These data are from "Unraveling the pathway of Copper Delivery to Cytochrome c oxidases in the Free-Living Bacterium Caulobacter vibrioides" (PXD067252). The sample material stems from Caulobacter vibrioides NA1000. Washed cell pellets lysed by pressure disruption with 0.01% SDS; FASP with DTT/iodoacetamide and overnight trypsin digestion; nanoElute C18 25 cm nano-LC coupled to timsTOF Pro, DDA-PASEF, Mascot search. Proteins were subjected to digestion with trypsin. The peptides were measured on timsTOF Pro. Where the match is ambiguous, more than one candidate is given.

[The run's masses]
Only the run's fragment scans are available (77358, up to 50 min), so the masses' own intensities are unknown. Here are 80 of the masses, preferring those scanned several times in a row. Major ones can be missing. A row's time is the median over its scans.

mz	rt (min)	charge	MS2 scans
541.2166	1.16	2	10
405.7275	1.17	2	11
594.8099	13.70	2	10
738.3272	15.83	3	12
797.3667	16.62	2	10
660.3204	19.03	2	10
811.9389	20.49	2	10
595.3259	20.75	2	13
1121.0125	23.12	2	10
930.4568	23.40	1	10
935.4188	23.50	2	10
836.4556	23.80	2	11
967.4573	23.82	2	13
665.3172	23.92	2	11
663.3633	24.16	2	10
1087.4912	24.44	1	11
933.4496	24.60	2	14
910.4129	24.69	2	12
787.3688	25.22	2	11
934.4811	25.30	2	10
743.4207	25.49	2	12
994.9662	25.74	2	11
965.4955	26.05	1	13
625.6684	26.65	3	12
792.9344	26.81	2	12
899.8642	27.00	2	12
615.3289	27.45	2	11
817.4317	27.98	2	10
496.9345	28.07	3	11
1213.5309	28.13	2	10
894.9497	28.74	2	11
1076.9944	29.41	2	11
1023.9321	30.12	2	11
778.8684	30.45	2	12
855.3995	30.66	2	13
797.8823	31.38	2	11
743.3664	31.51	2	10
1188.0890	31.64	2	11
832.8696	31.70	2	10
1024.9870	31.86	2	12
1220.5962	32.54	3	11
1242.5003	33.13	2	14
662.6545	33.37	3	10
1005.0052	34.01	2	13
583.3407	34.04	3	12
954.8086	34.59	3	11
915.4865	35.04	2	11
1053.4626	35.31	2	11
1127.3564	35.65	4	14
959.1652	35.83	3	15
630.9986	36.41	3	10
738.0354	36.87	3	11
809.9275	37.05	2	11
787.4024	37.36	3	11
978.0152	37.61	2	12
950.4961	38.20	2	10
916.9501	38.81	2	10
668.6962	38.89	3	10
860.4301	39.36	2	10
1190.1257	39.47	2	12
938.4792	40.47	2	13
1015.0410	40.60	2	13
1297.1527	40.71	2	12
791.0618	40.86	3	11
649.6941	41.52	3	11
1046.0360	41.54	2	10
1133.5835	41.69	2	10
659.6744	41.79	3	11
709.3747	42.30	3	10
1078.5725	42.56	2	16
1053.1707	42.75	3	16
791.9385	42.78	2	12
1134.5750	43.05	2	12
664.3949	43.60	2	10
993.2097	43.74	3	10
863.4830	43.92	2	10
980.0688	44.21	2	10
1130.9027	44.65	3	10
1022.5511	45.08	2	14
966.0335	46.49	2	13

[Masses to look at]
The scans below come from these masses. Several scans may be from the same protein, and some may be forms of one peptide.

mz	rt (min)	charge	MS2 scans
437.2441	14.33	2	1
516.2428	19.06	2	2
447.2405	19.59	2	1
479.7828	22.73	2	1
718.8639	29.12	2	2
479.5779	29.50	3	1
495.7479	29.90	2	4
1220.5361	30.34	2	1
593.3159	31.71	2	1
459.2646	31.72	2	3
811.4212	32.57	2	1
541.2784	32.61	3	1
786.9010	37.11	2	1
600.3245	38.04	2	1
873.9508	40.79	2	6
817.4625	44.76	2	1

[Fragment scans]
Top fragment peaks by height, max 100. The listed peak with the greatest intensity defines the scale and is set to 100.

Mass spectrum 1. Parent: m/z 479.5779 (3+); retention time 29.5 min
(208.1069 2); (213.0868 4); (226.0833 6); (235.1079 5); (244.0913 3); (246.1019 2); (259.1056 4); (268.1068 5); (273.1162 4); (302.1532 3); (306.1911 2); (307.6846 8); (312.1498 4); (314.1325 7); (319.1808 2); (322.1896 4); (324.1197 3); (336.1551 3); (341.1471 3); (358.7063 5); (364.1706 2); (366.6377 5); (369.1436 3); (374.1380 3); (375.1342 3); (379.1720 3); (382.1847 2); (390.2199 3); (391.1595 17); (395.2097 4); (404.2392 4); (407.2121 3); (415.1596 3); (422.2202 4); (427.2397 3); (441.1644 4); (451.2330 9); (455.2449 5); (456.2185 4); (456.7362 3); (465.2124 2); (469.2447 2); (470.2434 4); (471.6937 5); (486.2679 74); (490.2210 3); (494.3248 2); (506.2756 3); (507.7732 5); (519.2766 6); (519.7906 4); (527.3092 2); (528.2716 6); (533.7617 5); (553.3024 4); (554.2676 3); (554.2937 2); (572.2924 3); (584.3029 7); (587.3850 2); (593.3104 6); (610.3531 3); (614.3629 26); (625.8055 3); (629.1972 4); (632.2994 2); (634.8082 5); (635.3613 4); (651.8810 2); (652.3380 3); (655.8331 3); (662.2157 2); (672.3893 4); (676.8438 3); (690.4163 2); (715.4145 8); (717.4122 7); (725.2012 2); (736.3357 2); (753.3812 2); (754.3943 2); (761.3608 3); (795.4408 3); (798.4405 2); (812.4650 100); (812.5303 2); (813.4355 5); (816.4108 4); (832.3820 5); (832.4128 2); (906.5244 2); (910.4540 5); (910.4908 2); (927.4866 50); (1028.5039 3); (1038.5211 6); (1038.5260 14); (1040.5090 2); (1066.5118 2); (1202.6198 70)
Interpretation: SFFQDPTKPVDR
Posterior probability: 0.99
Competing matches: -
Assignments: 213.0868 is internal-DP | 235.1079 is b2 | 244.0913 is internal-QD | 273.1162 is y2-NH3 | 307.6846 is y5²⁺ | 314.1325 is internal-DPT | 341.1471 is internal-QDP | 364.1706 is b3-H2O | 391.1595 is internal-FQD | 455.2449 is y8-H2O²⁺ | 469.2447 is y4-NH3 | 486.2679 is y4 | 519.2766 is y9-H2O²⁺ | 614.3629 is y5 | 715.4145 is y6 | 795.4408 is y7-NH3 | 812.4650 is y7 | 927.4866 is y8 | 1038.5211 is y9-NH3 | 1202.6198 is y10

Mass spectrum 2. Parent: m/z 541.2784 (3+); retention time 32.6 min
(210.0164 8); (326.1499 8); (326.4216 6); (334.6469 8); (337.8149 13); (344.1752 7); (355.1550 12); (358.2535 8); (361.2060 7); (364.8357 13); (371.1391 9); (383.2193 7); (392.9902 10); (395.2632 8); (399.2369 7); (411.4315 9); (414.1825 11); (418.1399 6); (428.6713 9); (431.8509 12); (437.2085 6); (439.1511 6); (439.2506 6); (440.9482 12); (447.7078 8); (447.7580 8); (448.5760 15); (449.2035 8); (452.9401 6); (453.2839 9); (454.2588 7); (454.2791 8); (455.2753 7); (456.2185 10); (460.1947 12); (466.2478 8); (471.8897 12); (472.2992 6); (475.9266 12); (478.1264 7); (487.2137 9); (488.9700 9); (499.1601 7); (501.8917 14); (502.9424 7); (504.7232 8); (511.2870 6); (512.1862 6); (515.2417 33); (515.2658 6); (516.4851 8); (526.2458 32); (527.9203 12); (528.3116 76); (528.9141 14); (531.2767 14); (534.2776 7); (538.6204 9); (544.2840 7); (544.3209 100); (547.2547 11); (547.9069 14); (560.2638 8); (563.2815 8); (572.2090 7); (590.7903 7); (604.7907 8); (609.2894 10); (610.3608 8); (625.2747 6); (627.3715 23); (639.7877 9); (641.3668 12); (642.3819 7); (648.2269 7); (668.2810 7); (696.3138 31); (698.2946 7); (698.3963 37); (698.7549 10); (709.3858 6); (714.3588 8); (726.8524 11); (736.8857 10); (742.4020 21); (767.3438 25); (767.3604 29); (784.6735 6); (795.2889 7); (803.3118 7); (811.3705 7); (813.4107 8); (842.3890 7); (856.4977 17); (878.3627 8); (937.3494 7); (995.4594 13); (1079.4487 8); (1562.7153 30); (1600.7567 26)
Interpretation: IHDVC(cam)AAIDVGPINK
Posterior probability: 0.90
Competing matches: -
Assignments: 454.2588 is y4-NH3 | 511.2870 is y5-NH3 | 528.3116 is y5 | 610.3608 is y6-NH3 | 625.2747 is b5 | 627.3715 is y6 | 696.3138 is b6 | 742.4020 is y7 | 767.3438 is b7 | 995.4594 is b9

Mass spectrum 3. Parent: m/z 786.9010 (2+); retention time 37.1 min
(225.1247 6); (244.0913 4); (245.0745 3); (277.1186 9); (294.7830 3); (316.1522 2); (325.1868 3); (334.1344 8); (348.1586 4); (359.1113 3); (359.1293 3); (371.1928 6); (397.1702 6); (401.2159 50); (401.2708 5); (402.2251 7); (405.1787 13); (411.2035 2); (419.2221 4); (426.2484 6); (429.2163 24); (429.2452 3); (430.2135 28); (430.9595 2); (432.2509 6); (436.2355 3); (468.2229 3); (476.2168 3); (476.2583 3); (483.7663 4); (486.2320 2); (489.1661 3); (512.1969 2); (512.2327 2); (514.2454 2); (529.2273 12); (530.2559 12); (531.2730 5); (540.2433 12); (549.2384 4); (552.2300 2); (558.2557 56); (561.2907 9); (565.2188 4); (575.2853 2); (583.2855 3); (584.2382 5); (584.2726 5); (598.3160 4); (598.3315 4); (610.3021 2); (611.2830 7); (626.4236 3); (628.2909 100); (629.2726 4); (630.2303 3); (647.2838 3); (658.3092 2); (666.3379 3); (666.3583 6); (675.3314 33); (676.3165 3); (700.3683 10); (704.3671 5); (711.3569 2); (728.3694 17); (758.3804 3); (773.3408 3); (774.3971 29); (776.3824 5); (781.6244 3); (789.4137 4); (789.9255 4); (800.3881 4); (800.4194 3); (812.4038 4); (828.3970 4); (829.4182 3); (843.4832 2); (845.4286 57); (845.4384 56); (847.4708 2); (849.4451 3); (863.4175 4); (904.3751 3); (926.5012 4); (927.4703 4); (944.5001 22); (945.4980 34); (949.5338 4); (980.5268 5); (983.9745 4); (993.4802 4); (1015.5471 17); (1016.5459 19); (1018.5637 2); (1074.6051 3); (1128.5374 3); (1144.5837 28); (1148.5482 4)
Interpretation: (pyro)-EIGFEAVAVNEDVAK
Posterior probability: 0.75
Competing matches: -
Assignments: 225.1247 is b2 | 348.1586 is internal-FEA | 371.1928 is internal-EAVA | 405.1787 is internal-GFEA | 411.2035 is b4-H2O | 429.2163 is b4 | 432.2509 is y4 | 540.2433 is b5-H2O | 558.2557 is b5 | 561.2907 is y5 | 611.2830 is b6-H2O | 658.3092 is y6-NH3 | 666.3379 is y13-NH3²⁺ | 675.3314 is y6 | 700.3683 is a7 | 728.3694 is b7 | 774.3971 is y7 | 828.3970 is y8-NH3 | 845.4384 is y8 | 926.5012 is y9-H2O | 927.4703 is y9-NH3 | 944.5001 is y9 | 1015.5471 is y10 | 1016.5459 is y10 13C | 1144.5837 is y11

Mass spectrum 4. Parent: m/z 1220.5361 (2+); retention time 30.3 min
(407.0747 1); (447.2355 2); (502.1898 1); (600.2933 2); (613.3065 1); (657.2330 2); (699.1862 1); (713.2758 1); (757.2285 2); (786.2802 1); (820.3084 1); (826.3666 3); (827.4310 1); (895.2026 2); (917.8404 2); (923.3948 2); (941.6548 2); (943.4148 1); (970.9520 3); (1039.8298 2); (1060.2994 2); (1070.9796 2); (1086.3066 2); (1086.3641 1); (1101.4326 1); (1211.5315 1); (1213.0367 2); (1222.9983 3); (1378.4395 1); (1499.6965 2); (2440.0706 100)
Interpretation: GGGQSDPNLDC(cam)PGANLTDAGPPSDK
Posterior probability: 0.90
Competing matches: -
Assignments: 502.1898 is b6 | 600.2933 is y6 | 713.2758 is b8 | 826.3666 is b9 | 923.3948 is b10-H2O | 1070.9796 is y21²⁺ | 1101.4326 is b11 | 1211.5315 is precursor-H2O²⁺ | 1499.6965 is y15 | 2440.0706 is precursor

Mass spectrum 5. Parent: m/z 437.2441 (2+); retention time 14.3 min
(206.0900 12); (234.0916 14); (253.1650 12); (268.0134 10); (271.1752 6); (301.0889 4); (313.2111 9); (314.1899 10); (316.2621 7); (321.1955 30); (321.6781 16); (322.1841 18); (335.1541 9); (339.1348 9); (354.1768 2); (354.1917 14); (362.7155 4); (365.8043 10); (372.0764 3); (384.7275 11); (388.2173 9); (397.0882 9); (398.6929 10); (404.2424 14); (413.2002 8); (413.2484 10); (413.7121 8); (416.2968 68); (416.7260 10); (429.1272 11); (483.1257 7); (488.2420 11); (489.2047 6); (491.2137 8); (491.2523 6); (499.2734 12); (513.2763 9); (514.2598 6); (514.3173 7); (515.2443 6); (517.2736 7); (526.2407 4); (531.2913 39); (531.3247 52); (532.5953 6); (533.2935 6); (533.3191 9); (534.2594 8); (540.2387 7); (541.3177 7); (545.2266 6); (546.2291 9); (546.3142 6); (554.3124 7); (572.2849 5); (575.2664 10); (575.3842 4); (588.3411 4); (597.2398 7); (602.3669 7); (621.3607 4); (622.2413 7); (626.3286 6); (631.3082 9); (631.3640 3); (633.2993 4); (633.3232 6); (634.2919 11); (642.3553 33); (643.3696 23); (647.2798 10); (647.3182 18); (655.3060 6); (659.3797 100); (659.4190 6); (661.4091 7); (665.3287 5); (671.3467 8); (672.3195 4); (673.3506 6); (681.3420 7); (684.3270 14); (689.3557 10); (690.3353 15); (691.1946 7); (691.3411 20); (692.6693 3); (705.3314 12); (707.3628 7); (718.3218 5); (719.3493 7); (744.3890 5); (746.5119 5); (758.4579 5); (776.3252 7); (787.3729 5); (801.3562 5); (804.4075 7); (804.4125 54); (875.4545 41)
Interpretation: DVQDLRK
Posterior probability: 0.55
Competing matches: -
Assignments: 321.1955 is y5-H2O²⁺ | 321.6781 is y5-NH3²⁺ | 416.2968 is y3 | 513.2763 is internal-QDLR | 531.3247 is y4 | 642.3553 is y5-NH3 | 659.3797 is y5 | 758.4579 is y6

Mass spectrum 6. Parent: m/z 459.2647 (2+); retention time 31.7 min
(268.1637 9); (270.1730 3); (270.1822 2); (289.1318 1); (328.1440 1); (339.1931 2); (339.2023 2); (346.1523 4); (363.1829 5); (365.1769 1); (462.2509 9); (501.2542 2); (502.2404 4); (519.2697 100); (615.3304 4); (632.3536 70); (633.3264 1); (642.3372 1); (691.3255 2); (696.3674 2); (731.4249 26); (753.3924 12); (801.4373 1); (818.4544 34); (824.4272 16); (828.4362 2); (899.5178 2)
Interpretation: VSVIGVGMR
Posterior probability: 0.99
Competing matches: -
Assignments: 268.1637 is b3-H2O | 270.1822 is internal-VIG | 289.1318 is y2-NH3 | 346.1523 is y3-NH3 | 363.1829 is y3 | 462.2509 is y4 | 502.2404 is y5-NH3 | 519.2697 is y5 | 615.3304 is y6-NH3 | 632.3536 is y6 | 731.4249 is y7 | 801.4373 is y8-NH3 | 818.4544 is y8

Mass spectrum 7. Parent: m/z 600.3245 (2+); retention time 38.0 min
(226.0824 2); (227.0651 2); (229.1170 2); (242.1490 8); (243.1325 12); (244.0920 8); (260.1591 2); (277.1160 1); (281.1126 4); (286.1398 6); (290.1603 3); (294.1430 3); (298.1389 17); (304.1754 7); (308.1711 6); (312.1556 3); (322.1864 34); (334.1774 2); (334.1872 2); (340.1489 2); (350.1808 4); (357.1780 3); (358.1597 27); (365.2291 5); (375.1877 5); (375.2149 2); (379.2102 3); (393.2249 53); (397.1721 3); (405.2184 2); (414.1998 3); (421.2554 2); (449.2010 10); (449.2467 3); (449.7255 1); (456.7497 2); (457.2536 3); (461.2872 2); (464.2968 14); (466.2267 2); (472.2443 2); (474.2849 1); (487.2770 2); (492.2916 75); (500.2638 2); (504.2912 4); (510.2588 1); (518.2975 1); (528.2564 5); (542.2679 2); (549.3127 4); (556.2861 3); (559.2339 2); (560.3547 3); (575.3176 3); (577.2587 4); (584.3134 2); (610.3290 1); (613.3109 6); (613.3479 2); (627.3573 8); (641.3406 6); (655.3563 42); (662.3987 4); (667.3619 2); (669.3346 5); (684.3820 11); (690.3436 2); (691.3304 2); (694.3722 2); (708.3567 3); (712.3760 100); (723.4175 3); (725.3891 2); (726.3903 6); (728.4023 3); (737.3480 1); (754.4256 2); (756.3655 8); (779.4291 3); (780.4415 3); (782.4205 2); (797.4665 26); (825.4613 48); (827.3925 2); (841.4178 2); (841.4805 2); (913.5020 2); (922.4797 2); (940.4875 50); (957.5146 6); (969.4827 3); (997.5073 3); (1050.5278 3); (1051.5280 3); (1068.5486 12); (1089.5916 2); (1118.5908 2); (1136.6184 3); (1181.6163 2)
Interpretation: ALHAVYGLDQL
Posterior probability: 0.99
Competing matches: -
Assignments: 229.1170 is internal-LD | 242.1490 is y2-H2O | 243.1325 is y2-NH3 | 244.0920 is internal-DQ | 260.1591 is y2 | 286.1398 is internal-GLD | 304.1754 is b3-H2O | 308.1711 is internal-HAV | 322.1864 is b3 | 334.1774 is internal-AVY | 357.1780 is y3-H2O | 358.1597 is y3-NH3 | 365.2291 is a4 | 375.1877 is y3 | 375.2149 is b4-H2O | 393.2249 is b4 | 414.1998 is internal-GLDQ | 421.2554 is internal-LHAV | 449.2010 is internal-YGLD | 464.2968 is a5 | 474.2849 is b5-H2O | 492.2916 is b5 | 556.2861 is y10-NH3²⁺ | 627.3573 is a6 | 655.3563 is b6 | 684.3820 is a7 | 690.3436 is y6-H2O | 691.3304 is y6-NH3 | 694.3722 is b7-H2O | 708.3567 is y6 | 712.3760 is b7 | 797.4665 is a8 | 825.4613 is b8 | 922.4797 is b9-H2O | 940.4875 is b9 | 997.5073 is y9-H2O | 1050.5278 is b10-H2O | 1051.5280 is b10-NH3 | 1068.5486 is b10

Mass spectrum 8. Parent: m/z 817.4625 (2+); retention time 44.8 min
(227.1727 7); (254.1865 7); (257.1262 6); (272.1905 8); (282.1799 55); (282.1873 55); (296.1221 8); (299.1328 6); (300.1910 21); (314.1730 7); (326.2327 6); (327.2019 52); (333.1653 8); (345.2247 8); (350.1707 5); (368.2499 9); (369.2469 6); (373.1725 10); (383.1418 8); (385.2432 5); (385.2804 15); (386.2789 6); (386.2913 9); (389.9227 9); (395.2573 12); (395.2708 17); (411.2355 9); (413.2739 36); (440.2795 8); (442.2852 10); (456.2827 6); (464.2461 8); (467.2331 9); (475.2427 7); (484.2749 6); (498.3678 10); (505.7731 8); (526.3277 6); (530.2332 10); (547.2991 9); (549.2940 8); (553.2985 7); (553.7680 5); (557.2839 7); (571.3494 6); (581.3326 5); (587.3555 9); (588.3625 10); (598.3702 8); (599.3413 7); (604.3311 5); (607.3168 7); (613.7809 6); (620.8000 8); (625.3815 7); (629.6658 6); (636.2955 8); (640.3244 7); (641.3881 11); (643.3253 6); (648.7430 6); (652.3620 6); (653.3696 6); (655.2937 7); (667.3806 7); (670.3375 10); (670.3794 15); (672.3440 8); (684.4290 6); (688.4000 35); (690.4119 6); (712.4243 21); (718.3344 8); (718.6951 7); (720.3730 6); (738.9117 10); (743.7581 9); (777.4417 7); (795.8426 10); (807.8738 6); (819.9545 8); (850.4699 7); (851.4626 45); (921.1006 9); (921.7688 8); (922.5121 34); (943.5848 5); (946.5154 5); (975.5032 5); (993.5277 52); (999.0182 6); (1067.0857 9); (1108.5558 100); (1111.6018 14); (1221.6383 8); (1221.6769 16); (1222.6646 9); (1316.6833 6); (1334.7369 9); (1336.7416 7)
Interpretation: ISVLIDAAYTELAVR
Posterior probability: 0.99
Competing matches: -
Assignments: 282.1799 is b3-H2O | 300.1910 is b3 | 314.1730 is internal-ELA | 345.2247 is y3 | 385.2804 is a4 | 395.2708 is b4-H2O | 413.2739 is b4 | 587.3555 is y5 | 641.3881 is b6 | 670.3794 is y6-H2O | 684.4290 is a7 | 688.4000 is y6 | 712.4243 is b7 | 851.4626 is y7 | 922.5121 is y8 | 946.5154 is b9 | 993.5277 is y9 | 1108.5558 is y10 | 1221.6383 is y11 | 1334.7369 is y12

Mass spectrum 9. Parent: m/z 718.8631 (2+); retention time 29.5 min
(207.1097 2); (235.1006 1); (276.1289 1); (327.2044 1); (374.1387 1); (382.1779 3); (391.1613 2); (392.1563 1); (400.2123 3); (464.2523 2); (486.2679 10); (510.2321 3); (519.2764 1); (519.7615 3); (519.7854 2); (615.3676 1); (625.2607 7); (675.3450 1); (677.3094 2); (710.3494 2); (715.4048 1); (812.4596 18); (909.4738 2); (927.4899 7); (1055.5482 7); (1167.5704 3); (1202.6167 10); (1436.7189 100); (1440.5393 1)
Same neutral mass as scan 1, at another charge and at about the same time. The peaks in common include scan 1's y4, y6, y7, y8 and y10.
Interpretation: SFFQDPTKPVDR
Posterior probability: 0.99
Competing matches: -
Assignments: 207.1097 is a2 | 327.2044 is internal-PTK | 382.1779 is b3 | 391.1613 is internal-FQD | 464.2523 is y8²⁺ | 486.2679 is y4 | 510.2321 is b4 | 519.2764 is y9-H2O²⁺ | 519.7615 is y9-NH3²⁺ | 625.2607 is b5 | 675.3450 is y11²⁺ | 710.3494 is precursor-NH3²⁺ | 715.4048 is y6 | 812.4596 is y7 | 909.4738 is y8-H2O | 927.4899 is y8 | 1055.5482 is y9 | 1202.6167 is y10 | 1436.7189 is precursor

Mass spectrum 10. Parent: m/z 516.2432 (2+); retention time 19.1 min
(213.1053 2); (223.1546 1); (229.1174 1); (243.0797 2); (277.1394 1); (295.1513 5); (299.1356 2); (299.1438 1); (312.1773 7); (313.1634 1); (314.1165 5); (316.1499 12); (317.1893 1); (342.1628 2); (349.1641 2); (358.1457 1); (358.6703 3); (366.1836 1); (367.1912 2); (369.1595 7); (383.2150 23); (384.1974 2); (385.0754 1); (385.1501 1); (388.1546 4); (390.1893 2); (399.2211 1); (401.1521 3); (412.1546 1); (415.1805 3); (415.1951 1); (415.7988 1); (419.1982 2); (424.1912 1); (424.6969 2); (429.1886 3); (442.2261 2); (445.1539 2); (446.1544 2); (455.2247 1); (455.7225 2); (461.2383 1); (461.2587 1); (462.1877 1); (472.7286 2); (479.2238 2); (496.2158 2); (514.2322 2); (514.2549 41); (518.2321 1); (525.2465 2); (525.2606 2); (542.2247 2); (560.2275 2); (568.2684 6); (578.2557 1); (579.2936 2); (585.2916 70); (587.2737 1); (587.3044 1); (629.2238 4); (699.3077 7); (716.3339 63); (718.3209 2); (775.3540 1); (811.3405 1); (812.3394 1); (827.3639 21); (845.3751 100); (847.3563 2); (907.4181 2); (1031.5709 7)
Interpretation: SVEMAMAHR
Posterior probability: 0.99
Competing matches: -
Assignments: 229.1174 is internal-VE | 295.1513 is y2-NH3 | 312.1773 is y2 | 316.1499 is b3 | 358.6703 is y6²⁺ | 383.2150 is y3 | 429.1886 is b8²⁺ | 472.7286 is y8²⁺ | 514.2549 is y4 | 518.2321 is b5 | 568.2684 is y5-NH3 | 585.2916 is y5 | 699.3077 is y6-NH3 | 716.3339 is y6 | 827.3639 is y7-H2O | 845.3751 is y7

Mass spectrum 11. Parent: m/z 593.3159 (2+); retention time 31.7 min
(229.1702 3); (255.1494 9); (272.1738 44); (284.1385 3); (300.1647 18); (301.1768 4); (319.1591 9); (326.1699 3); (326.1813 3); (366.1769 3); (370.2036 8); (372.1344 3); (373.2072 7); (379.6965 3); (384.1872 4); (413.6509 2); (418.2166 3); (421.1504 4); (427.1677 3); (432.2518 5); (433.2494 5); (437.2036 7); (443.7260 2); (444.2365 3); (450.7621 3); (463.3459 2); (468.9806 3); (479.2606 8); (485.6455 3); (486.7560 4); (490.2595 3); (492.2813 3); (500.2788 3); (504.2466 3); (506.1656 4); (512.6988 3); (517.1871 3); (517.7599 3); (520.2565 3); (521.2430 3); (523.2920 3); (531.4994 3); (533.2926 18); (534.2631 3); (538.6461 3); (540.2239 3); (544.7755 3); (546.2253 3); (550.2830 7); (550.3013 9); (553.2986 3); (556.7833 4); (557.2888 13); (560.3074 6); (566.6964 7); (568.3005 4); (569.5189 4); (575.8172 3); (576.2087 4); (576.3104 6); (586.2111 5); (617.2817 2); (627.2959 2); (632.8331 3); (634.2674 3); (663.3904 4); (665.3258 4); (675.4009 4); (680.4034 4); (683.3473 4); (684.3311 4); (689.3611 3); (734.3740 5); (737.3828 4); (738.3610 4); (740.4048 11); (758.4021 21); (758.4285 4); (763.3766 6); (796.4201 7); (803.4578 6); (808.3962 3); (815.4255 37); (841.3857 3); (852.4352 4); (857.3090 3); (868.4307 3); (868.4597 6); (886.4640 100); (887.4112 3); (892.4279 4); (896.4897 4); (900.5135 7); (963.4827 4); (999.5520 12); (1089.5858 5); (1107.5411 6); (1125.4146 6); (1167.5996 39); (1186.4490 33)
Interpretation: WLAGPQTIN(deam)GK
Posterior probability: 0.95
Competing matches: -
Assignments: 272.1738 is a2 | 300.1647 is b2 | 319.1591 is y3 | 384.1872 is internal-GPQT | 432.2518 is y4 | 500.2788 is y10²⁺ | 533.2926 is y5 | 740.4048 is y7-H2O | 758.4021 is y7 | 815.4255 is y8 | 868.4597 is y9-H2O | 886.4640 is y9 | 999.5520 is y10

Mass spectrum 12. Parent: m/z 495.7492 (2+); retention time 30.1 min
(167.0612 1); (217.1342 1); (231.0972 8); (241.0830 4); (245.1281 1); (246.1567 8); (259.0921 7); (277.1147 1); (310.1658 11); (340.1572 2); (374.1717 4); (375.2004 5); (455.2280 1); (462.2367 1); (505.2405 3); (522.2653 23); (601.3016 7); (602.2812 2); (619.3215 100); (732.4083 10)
Interpretation: EEIPFEAR
Posterior probability: 0.99
Competing matches: -
Assignments: 217.1342 is internal-PF-CO | 231.0972 is a2 | 241.0830 is b2-H2O | 245.1281 is internal-PF | 246.1567 is y2 | 259.0921 is b2 | 310.1658 is y5²⁺ | 374.1717 is internal-PFE | 375.2004 is y3 | 505.2405 is y4-NH3 | 522.2653 is y4 | 601.3016 is y5-H2O | 619.3215 is y5 | 732.4083 is y6

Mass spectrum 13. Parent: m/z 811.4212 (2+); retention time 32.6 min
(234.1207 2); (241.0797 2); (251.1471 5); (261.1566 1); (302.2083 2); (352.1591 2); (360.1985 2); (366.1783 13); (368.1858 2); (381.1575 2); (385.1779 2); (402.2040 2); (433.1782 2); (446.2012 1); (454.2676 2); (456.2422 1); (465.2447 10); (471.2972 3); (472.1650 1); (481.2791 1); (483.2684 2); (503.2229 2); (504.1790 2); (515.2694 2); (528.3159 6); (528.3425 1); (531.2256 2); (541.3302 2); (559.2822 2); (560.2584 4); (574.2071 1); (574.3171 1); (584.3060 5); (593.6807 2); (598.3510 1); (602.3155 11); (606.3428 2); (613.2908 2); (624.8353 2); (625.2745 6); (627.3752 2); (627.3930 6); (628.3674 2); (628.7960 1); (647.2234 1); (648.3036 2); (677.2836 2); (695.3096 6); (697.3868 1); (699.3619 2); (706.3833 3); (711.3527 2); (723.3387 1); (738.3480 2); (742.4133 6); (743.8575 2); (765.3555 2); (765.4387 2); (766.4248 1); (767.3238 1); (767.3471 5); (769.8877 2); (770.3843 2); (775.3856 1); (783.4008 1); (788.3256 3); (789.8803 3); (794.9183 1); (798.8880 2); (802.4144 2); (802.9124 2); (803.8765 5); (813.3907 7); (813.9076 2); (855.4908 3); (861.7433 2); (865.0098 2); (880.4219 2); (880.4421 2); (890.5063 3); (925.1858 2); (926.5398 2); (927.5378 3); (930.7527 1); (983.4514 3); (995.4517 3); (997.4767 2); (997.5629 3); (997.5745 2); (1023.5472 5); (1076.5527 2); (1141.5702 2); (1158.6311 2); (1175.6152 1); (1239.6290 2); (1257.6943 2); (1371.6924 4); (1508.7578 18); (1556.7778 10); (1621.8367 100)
The same neutral mass as scan 2, at another charge and at about the same time. The peaks in common include that scan's b5, b7, b9, y5, y6 and y7.
Interpretation: IHDVC(cam)AAIDVGPINK
Posterior probability: 0.99
Competing matches: -
Assignments: 251.1471 is b2 | 261.1566 is y2 | 352.1591 is internal-HDV | 366.1783 is b3 | 454.2676 is y4-NH3 | 465.2447 is b4 | 471.2972 is y4 | 528.3159 is y5 | 625.2745 is b5 | 627.3752 is y6 | 742.4133 is y7 | 767.3471 is b7 | 802.4144 is precursor-H2O²⁺ | 802.9124 is precursor-NH3²⁺ | 855.4908 is y8 | 880.4421 is b8 | 926.5398 is y9 | 995.4517 is b9 | 997.5629 is y10 | 1239.6290 is y12-NH3 | 1371.6924 is y13 | 1508.7578 is y14 | 1621.8367 is precursor

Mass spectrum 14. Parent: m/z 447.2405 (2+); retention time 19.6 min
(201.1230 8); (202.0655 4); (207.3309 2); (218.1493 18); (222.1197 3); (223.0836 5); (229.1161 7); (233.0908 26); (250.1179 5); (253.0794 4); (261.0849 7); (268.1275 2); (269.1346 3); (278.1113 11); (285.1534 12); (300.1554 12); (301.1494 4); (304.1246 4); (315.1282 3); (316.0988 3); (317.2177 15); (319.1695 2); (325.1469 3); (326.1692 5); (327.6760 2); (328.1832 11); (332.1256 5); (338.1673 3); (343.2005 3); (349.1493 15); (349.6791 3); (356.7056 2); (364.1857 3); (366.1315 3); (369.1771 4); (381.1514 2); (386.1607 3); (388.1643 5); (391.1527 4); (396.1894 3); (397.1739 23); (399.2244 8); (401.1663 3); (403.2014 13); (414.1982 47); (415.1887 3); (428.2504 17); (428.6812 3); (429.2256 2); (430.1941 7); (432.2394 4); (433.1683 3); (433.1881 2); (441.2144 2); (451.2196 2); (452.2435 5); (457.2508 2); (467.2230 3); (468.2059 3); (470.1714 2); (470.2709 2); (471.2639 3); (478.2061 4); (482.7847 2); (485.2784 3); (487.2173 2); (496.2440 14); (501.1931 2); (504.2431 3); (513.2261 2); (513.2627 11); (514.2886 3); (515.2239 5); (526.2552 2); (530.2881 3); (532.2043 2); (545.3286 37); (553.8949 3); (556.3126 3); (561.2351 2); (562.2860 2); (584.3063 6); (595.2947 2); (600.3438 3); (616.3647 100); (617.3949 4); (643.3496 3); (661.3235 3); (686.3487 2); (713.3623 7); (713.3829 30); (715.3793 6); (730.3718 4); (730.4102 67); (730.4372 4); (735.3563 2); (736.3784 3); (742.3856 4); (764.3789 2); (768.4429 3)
Interpretation: YNAVEVAK
Posterior probability: 0.99
Competing matches: -
Assignments: 201.1230 is y2-NH3 | 218.1493 is y2 | 229.1161 is internal-VE | 250.1179 is a2 | 261.0849 is b2-NH3 | 278.1113 is b2 | 285.1534 is internal-NAV | 300.1554 is internal-AVE | 317.2177 is y3 | 328.1832 is internal-VEV | 332.1256 is b3-NH3 | 349.1493 is b3 | 356.7056 is y7-H2O²⁺ | 399.2244 is internal-AVEV | 414.1982 is internal-NAVE | 428.2504 is y4-H2O | 545.3286 is y5 | 616.3647 is y6 | 713.3829 is y7-NH3 | 730.4102 is y7

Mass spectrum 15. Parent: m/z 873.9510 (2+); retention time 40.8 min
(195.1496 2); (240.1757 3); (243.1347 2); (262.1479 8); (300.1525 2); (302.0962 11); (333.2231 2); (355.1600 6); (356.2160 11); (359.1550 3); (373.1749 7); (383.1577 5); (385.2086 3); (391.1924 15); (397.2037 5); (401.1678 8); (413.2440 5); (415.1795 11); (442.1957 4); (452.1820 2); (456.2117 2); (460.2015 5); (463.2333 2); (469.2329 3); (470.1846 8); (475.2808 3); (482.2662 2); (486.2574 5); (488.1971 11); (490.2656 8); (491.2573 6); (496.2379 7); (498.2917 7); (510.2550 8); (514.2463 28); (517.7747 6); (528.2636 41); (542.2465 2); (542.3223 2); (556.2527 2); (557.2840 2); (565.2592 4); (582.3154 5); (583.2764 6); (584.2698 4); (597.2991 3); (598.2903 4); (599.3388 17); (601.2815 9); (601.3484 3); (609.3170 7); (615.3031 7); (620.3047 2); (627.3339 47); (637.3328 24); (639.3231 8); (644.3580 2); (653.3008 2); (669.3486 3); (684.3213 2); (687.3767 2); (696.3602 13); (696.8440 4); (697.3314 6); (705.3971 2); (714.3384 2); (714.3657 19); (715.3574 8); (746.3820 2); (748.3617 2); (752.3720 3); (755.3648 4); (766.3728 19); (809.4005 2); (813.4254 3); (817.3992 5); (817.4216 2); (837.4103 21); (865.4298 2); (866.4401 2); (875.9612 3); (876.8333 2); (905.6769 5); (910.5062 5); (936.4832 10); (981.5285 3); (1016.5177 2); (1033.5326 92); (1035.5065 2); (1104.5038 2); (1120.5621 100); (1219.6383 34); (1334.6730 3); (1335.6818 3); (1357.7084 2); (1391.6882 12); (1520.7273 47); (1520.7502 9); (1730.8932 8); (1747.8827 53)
Interpretation: IIEGDVSPVAEFVESR
Posterior probability: 0.99
Competing matches: -
Assignments: 243.1347 is internal-IE | 262.1479 is y2 | 302.0962 is internal-EGD | 356.2160 is b3 | 359.1550 is internal-GDVS | 391.1924 is y3 | 401.1678 is internal-EGDV | 413.2440 is b4 | 415.1795 is internal-IEGD | 490.2656 is y4 | 510.2550 is b5-H2O | 528.2636 is b5 | 599.3388 is a6 | 609.3170 is b6-H2O | 620.3047 is y5-NH3 | 627.3339 is b6 | 637.3328 is y5 | 696.3602 is b7-H2O | 714.3657 is b7 | 748.3617 is y6-H2O | 766.3728 is y6 | 817.3992 is y15²⁺ | 837.4103 is y7 | 865.4298 is precursor-NH3²⁺ | 910.5062 is b9 | 936.4832 is y8 | 981.5285 is b10 | 1016.5177 is y9-NH3 | 1033.5326 is y9 | 1120.5621 is y10 | 1219.6383 is y11 | 1334.6730 is y12 | 1335.6818 is y12 13C | 1391.6882 is y13 | 1520.7273 is y14

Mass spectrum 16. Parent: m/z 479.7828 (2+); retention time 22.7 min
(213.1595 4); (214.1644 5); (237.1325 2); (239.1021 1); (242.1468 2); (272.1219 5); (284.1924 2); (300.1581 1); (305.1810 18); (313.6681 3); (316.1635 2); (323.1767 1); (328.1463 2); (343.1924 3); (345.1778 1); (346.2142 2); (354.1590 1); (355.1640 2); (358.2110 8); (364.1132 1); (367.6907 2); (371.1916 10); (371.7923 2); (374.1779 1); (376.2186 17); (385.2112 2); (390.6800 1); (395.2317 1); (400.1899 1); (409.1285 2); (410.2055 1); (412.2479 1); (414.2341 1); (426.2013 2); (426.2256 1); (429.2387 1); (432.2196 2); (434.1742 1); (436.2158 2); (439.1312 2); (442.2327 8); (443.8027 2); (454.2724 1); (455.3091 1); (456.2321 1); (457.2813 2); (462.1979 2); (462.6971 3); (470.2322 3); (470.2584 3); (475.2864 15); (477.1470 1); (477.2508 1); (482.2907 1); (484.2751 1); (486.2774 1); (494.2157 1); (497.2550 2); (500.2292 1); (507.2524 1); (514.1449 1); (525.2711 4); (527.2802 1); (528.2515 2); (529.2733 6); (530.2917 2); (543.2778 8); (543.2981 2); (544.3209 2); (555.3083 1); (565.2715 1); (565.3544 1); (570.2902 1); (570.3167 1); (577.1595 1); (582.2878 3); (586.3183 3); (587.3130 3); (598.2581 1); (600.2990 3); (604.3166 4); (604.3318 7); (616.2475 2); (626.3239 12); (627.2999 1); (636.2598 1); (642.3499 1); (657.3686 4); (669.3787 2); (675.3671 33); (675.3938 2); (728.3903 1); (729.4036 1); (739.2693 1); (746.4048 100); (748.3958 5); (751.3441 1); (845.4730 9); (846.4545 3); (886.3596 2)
Interpretation: LVAAEVATGK
Posterior probability: 0.99
Competing matches: -
Assignments: 213.1595 is b2 | 272.1219 is internal-AAE | 284.1924 is b3 | 305.1810 is y3 | 358.2110 is y4-H2O | 371.1916 is internal-VAAE | 376.2186 is y4 | 414.2341 is y9-H2O²⁺ | 457.2813 is y5-H2O | 475.2864 is y5 | 484.2751 is b5 | 586.3183 is y6-H2O | 604.3318 is y6 | 675.3671 is y7 | 728.3903 is y8-H2O | 746.4048 is y8 | 845.4730 is y9

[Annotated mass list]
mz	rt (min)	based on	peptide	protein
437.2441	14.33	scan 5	DVQDLRK (uncertain)	Proline iminopeptidase (A0A0H3C4C7), if the peptide is right
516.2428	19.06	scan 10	SVEMAMAHR	Aspartokinase (A0A0H3C6R1)
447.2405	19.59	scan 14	YNAVEVAK	Proline iminopeptidase (A0A0H3C4C7)
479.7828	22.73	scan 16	LVAAEVATGK	Aspartokinase (A0A0H3C6R1)
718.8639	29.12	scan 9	SFFQDPTKPVDR	Proline iminopeptidase (A0A0H3C4C7)
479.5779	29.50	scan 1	SFFQDPTKPVDR	Proline iminopeptidase (A0A0H3C4C7)
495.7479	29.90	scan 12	EEIPFEAR	Proline iminopeptidase (A0A0H3C4C7)
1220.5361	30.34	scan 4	GGGQSDPNLDC(cam)PGANLTDAGPPSDK	Proline iminopeptidase (A0A0H3C4C7)
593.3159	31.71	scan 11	WLAGPQTIN(deam)GK	Proline iminopeptidase (A0A0H3C4C7)
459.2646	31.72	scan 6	VSVIGVGMR	Aspartokinase (A0A0H3C6R1)
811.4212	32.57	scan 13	IHDVC(cam)AAIDVGPINK	Proline iminopeptidase (A0A0H3C4C7)
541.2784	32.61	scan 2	IHDVC(cam)AAIDVGPINK	Proline iminopeptidase (A0A0H3C4C7)
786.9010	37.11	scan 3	(pyro)-EIGFEAVAVNEDVAK (uncertain)	Aspartokinase (A0A0H3C6R1), if the peptide is right
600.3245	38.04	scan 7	ALHAVYGLDQL	Aspartokinase (A0A0H3C6R1)
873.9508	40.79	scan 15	IIEGDVSPVAEFVESR	Proline iminopeptidase (A0A0H3C4C7)
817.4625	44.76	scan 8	ISVLIDAAYTELAVR	Aspartokinase (A0A0H3C6R1)

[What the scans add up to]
- Scans 1, 2, 4, 9, 11, 12, 13, 14 and 15: 7 peptides of Proline iminopeptidase (CCNA_00357, A0A0H3C4C7). These scans cover residues 125-149, 171-178, 273-283, 312-327, 342-349, 372-386 and 449-460 of its 475 residues. Scan 5 may belong here too.
- Scans 6, 7, 8, 10 and 16: 5 peptides of Aspartokinase (CCNA_00886, A0A0H3C6R1). These scans cover residues 25-34, 219-227, 352-360 and 390-415 of its 415 residues. Scan 3 may belong here too.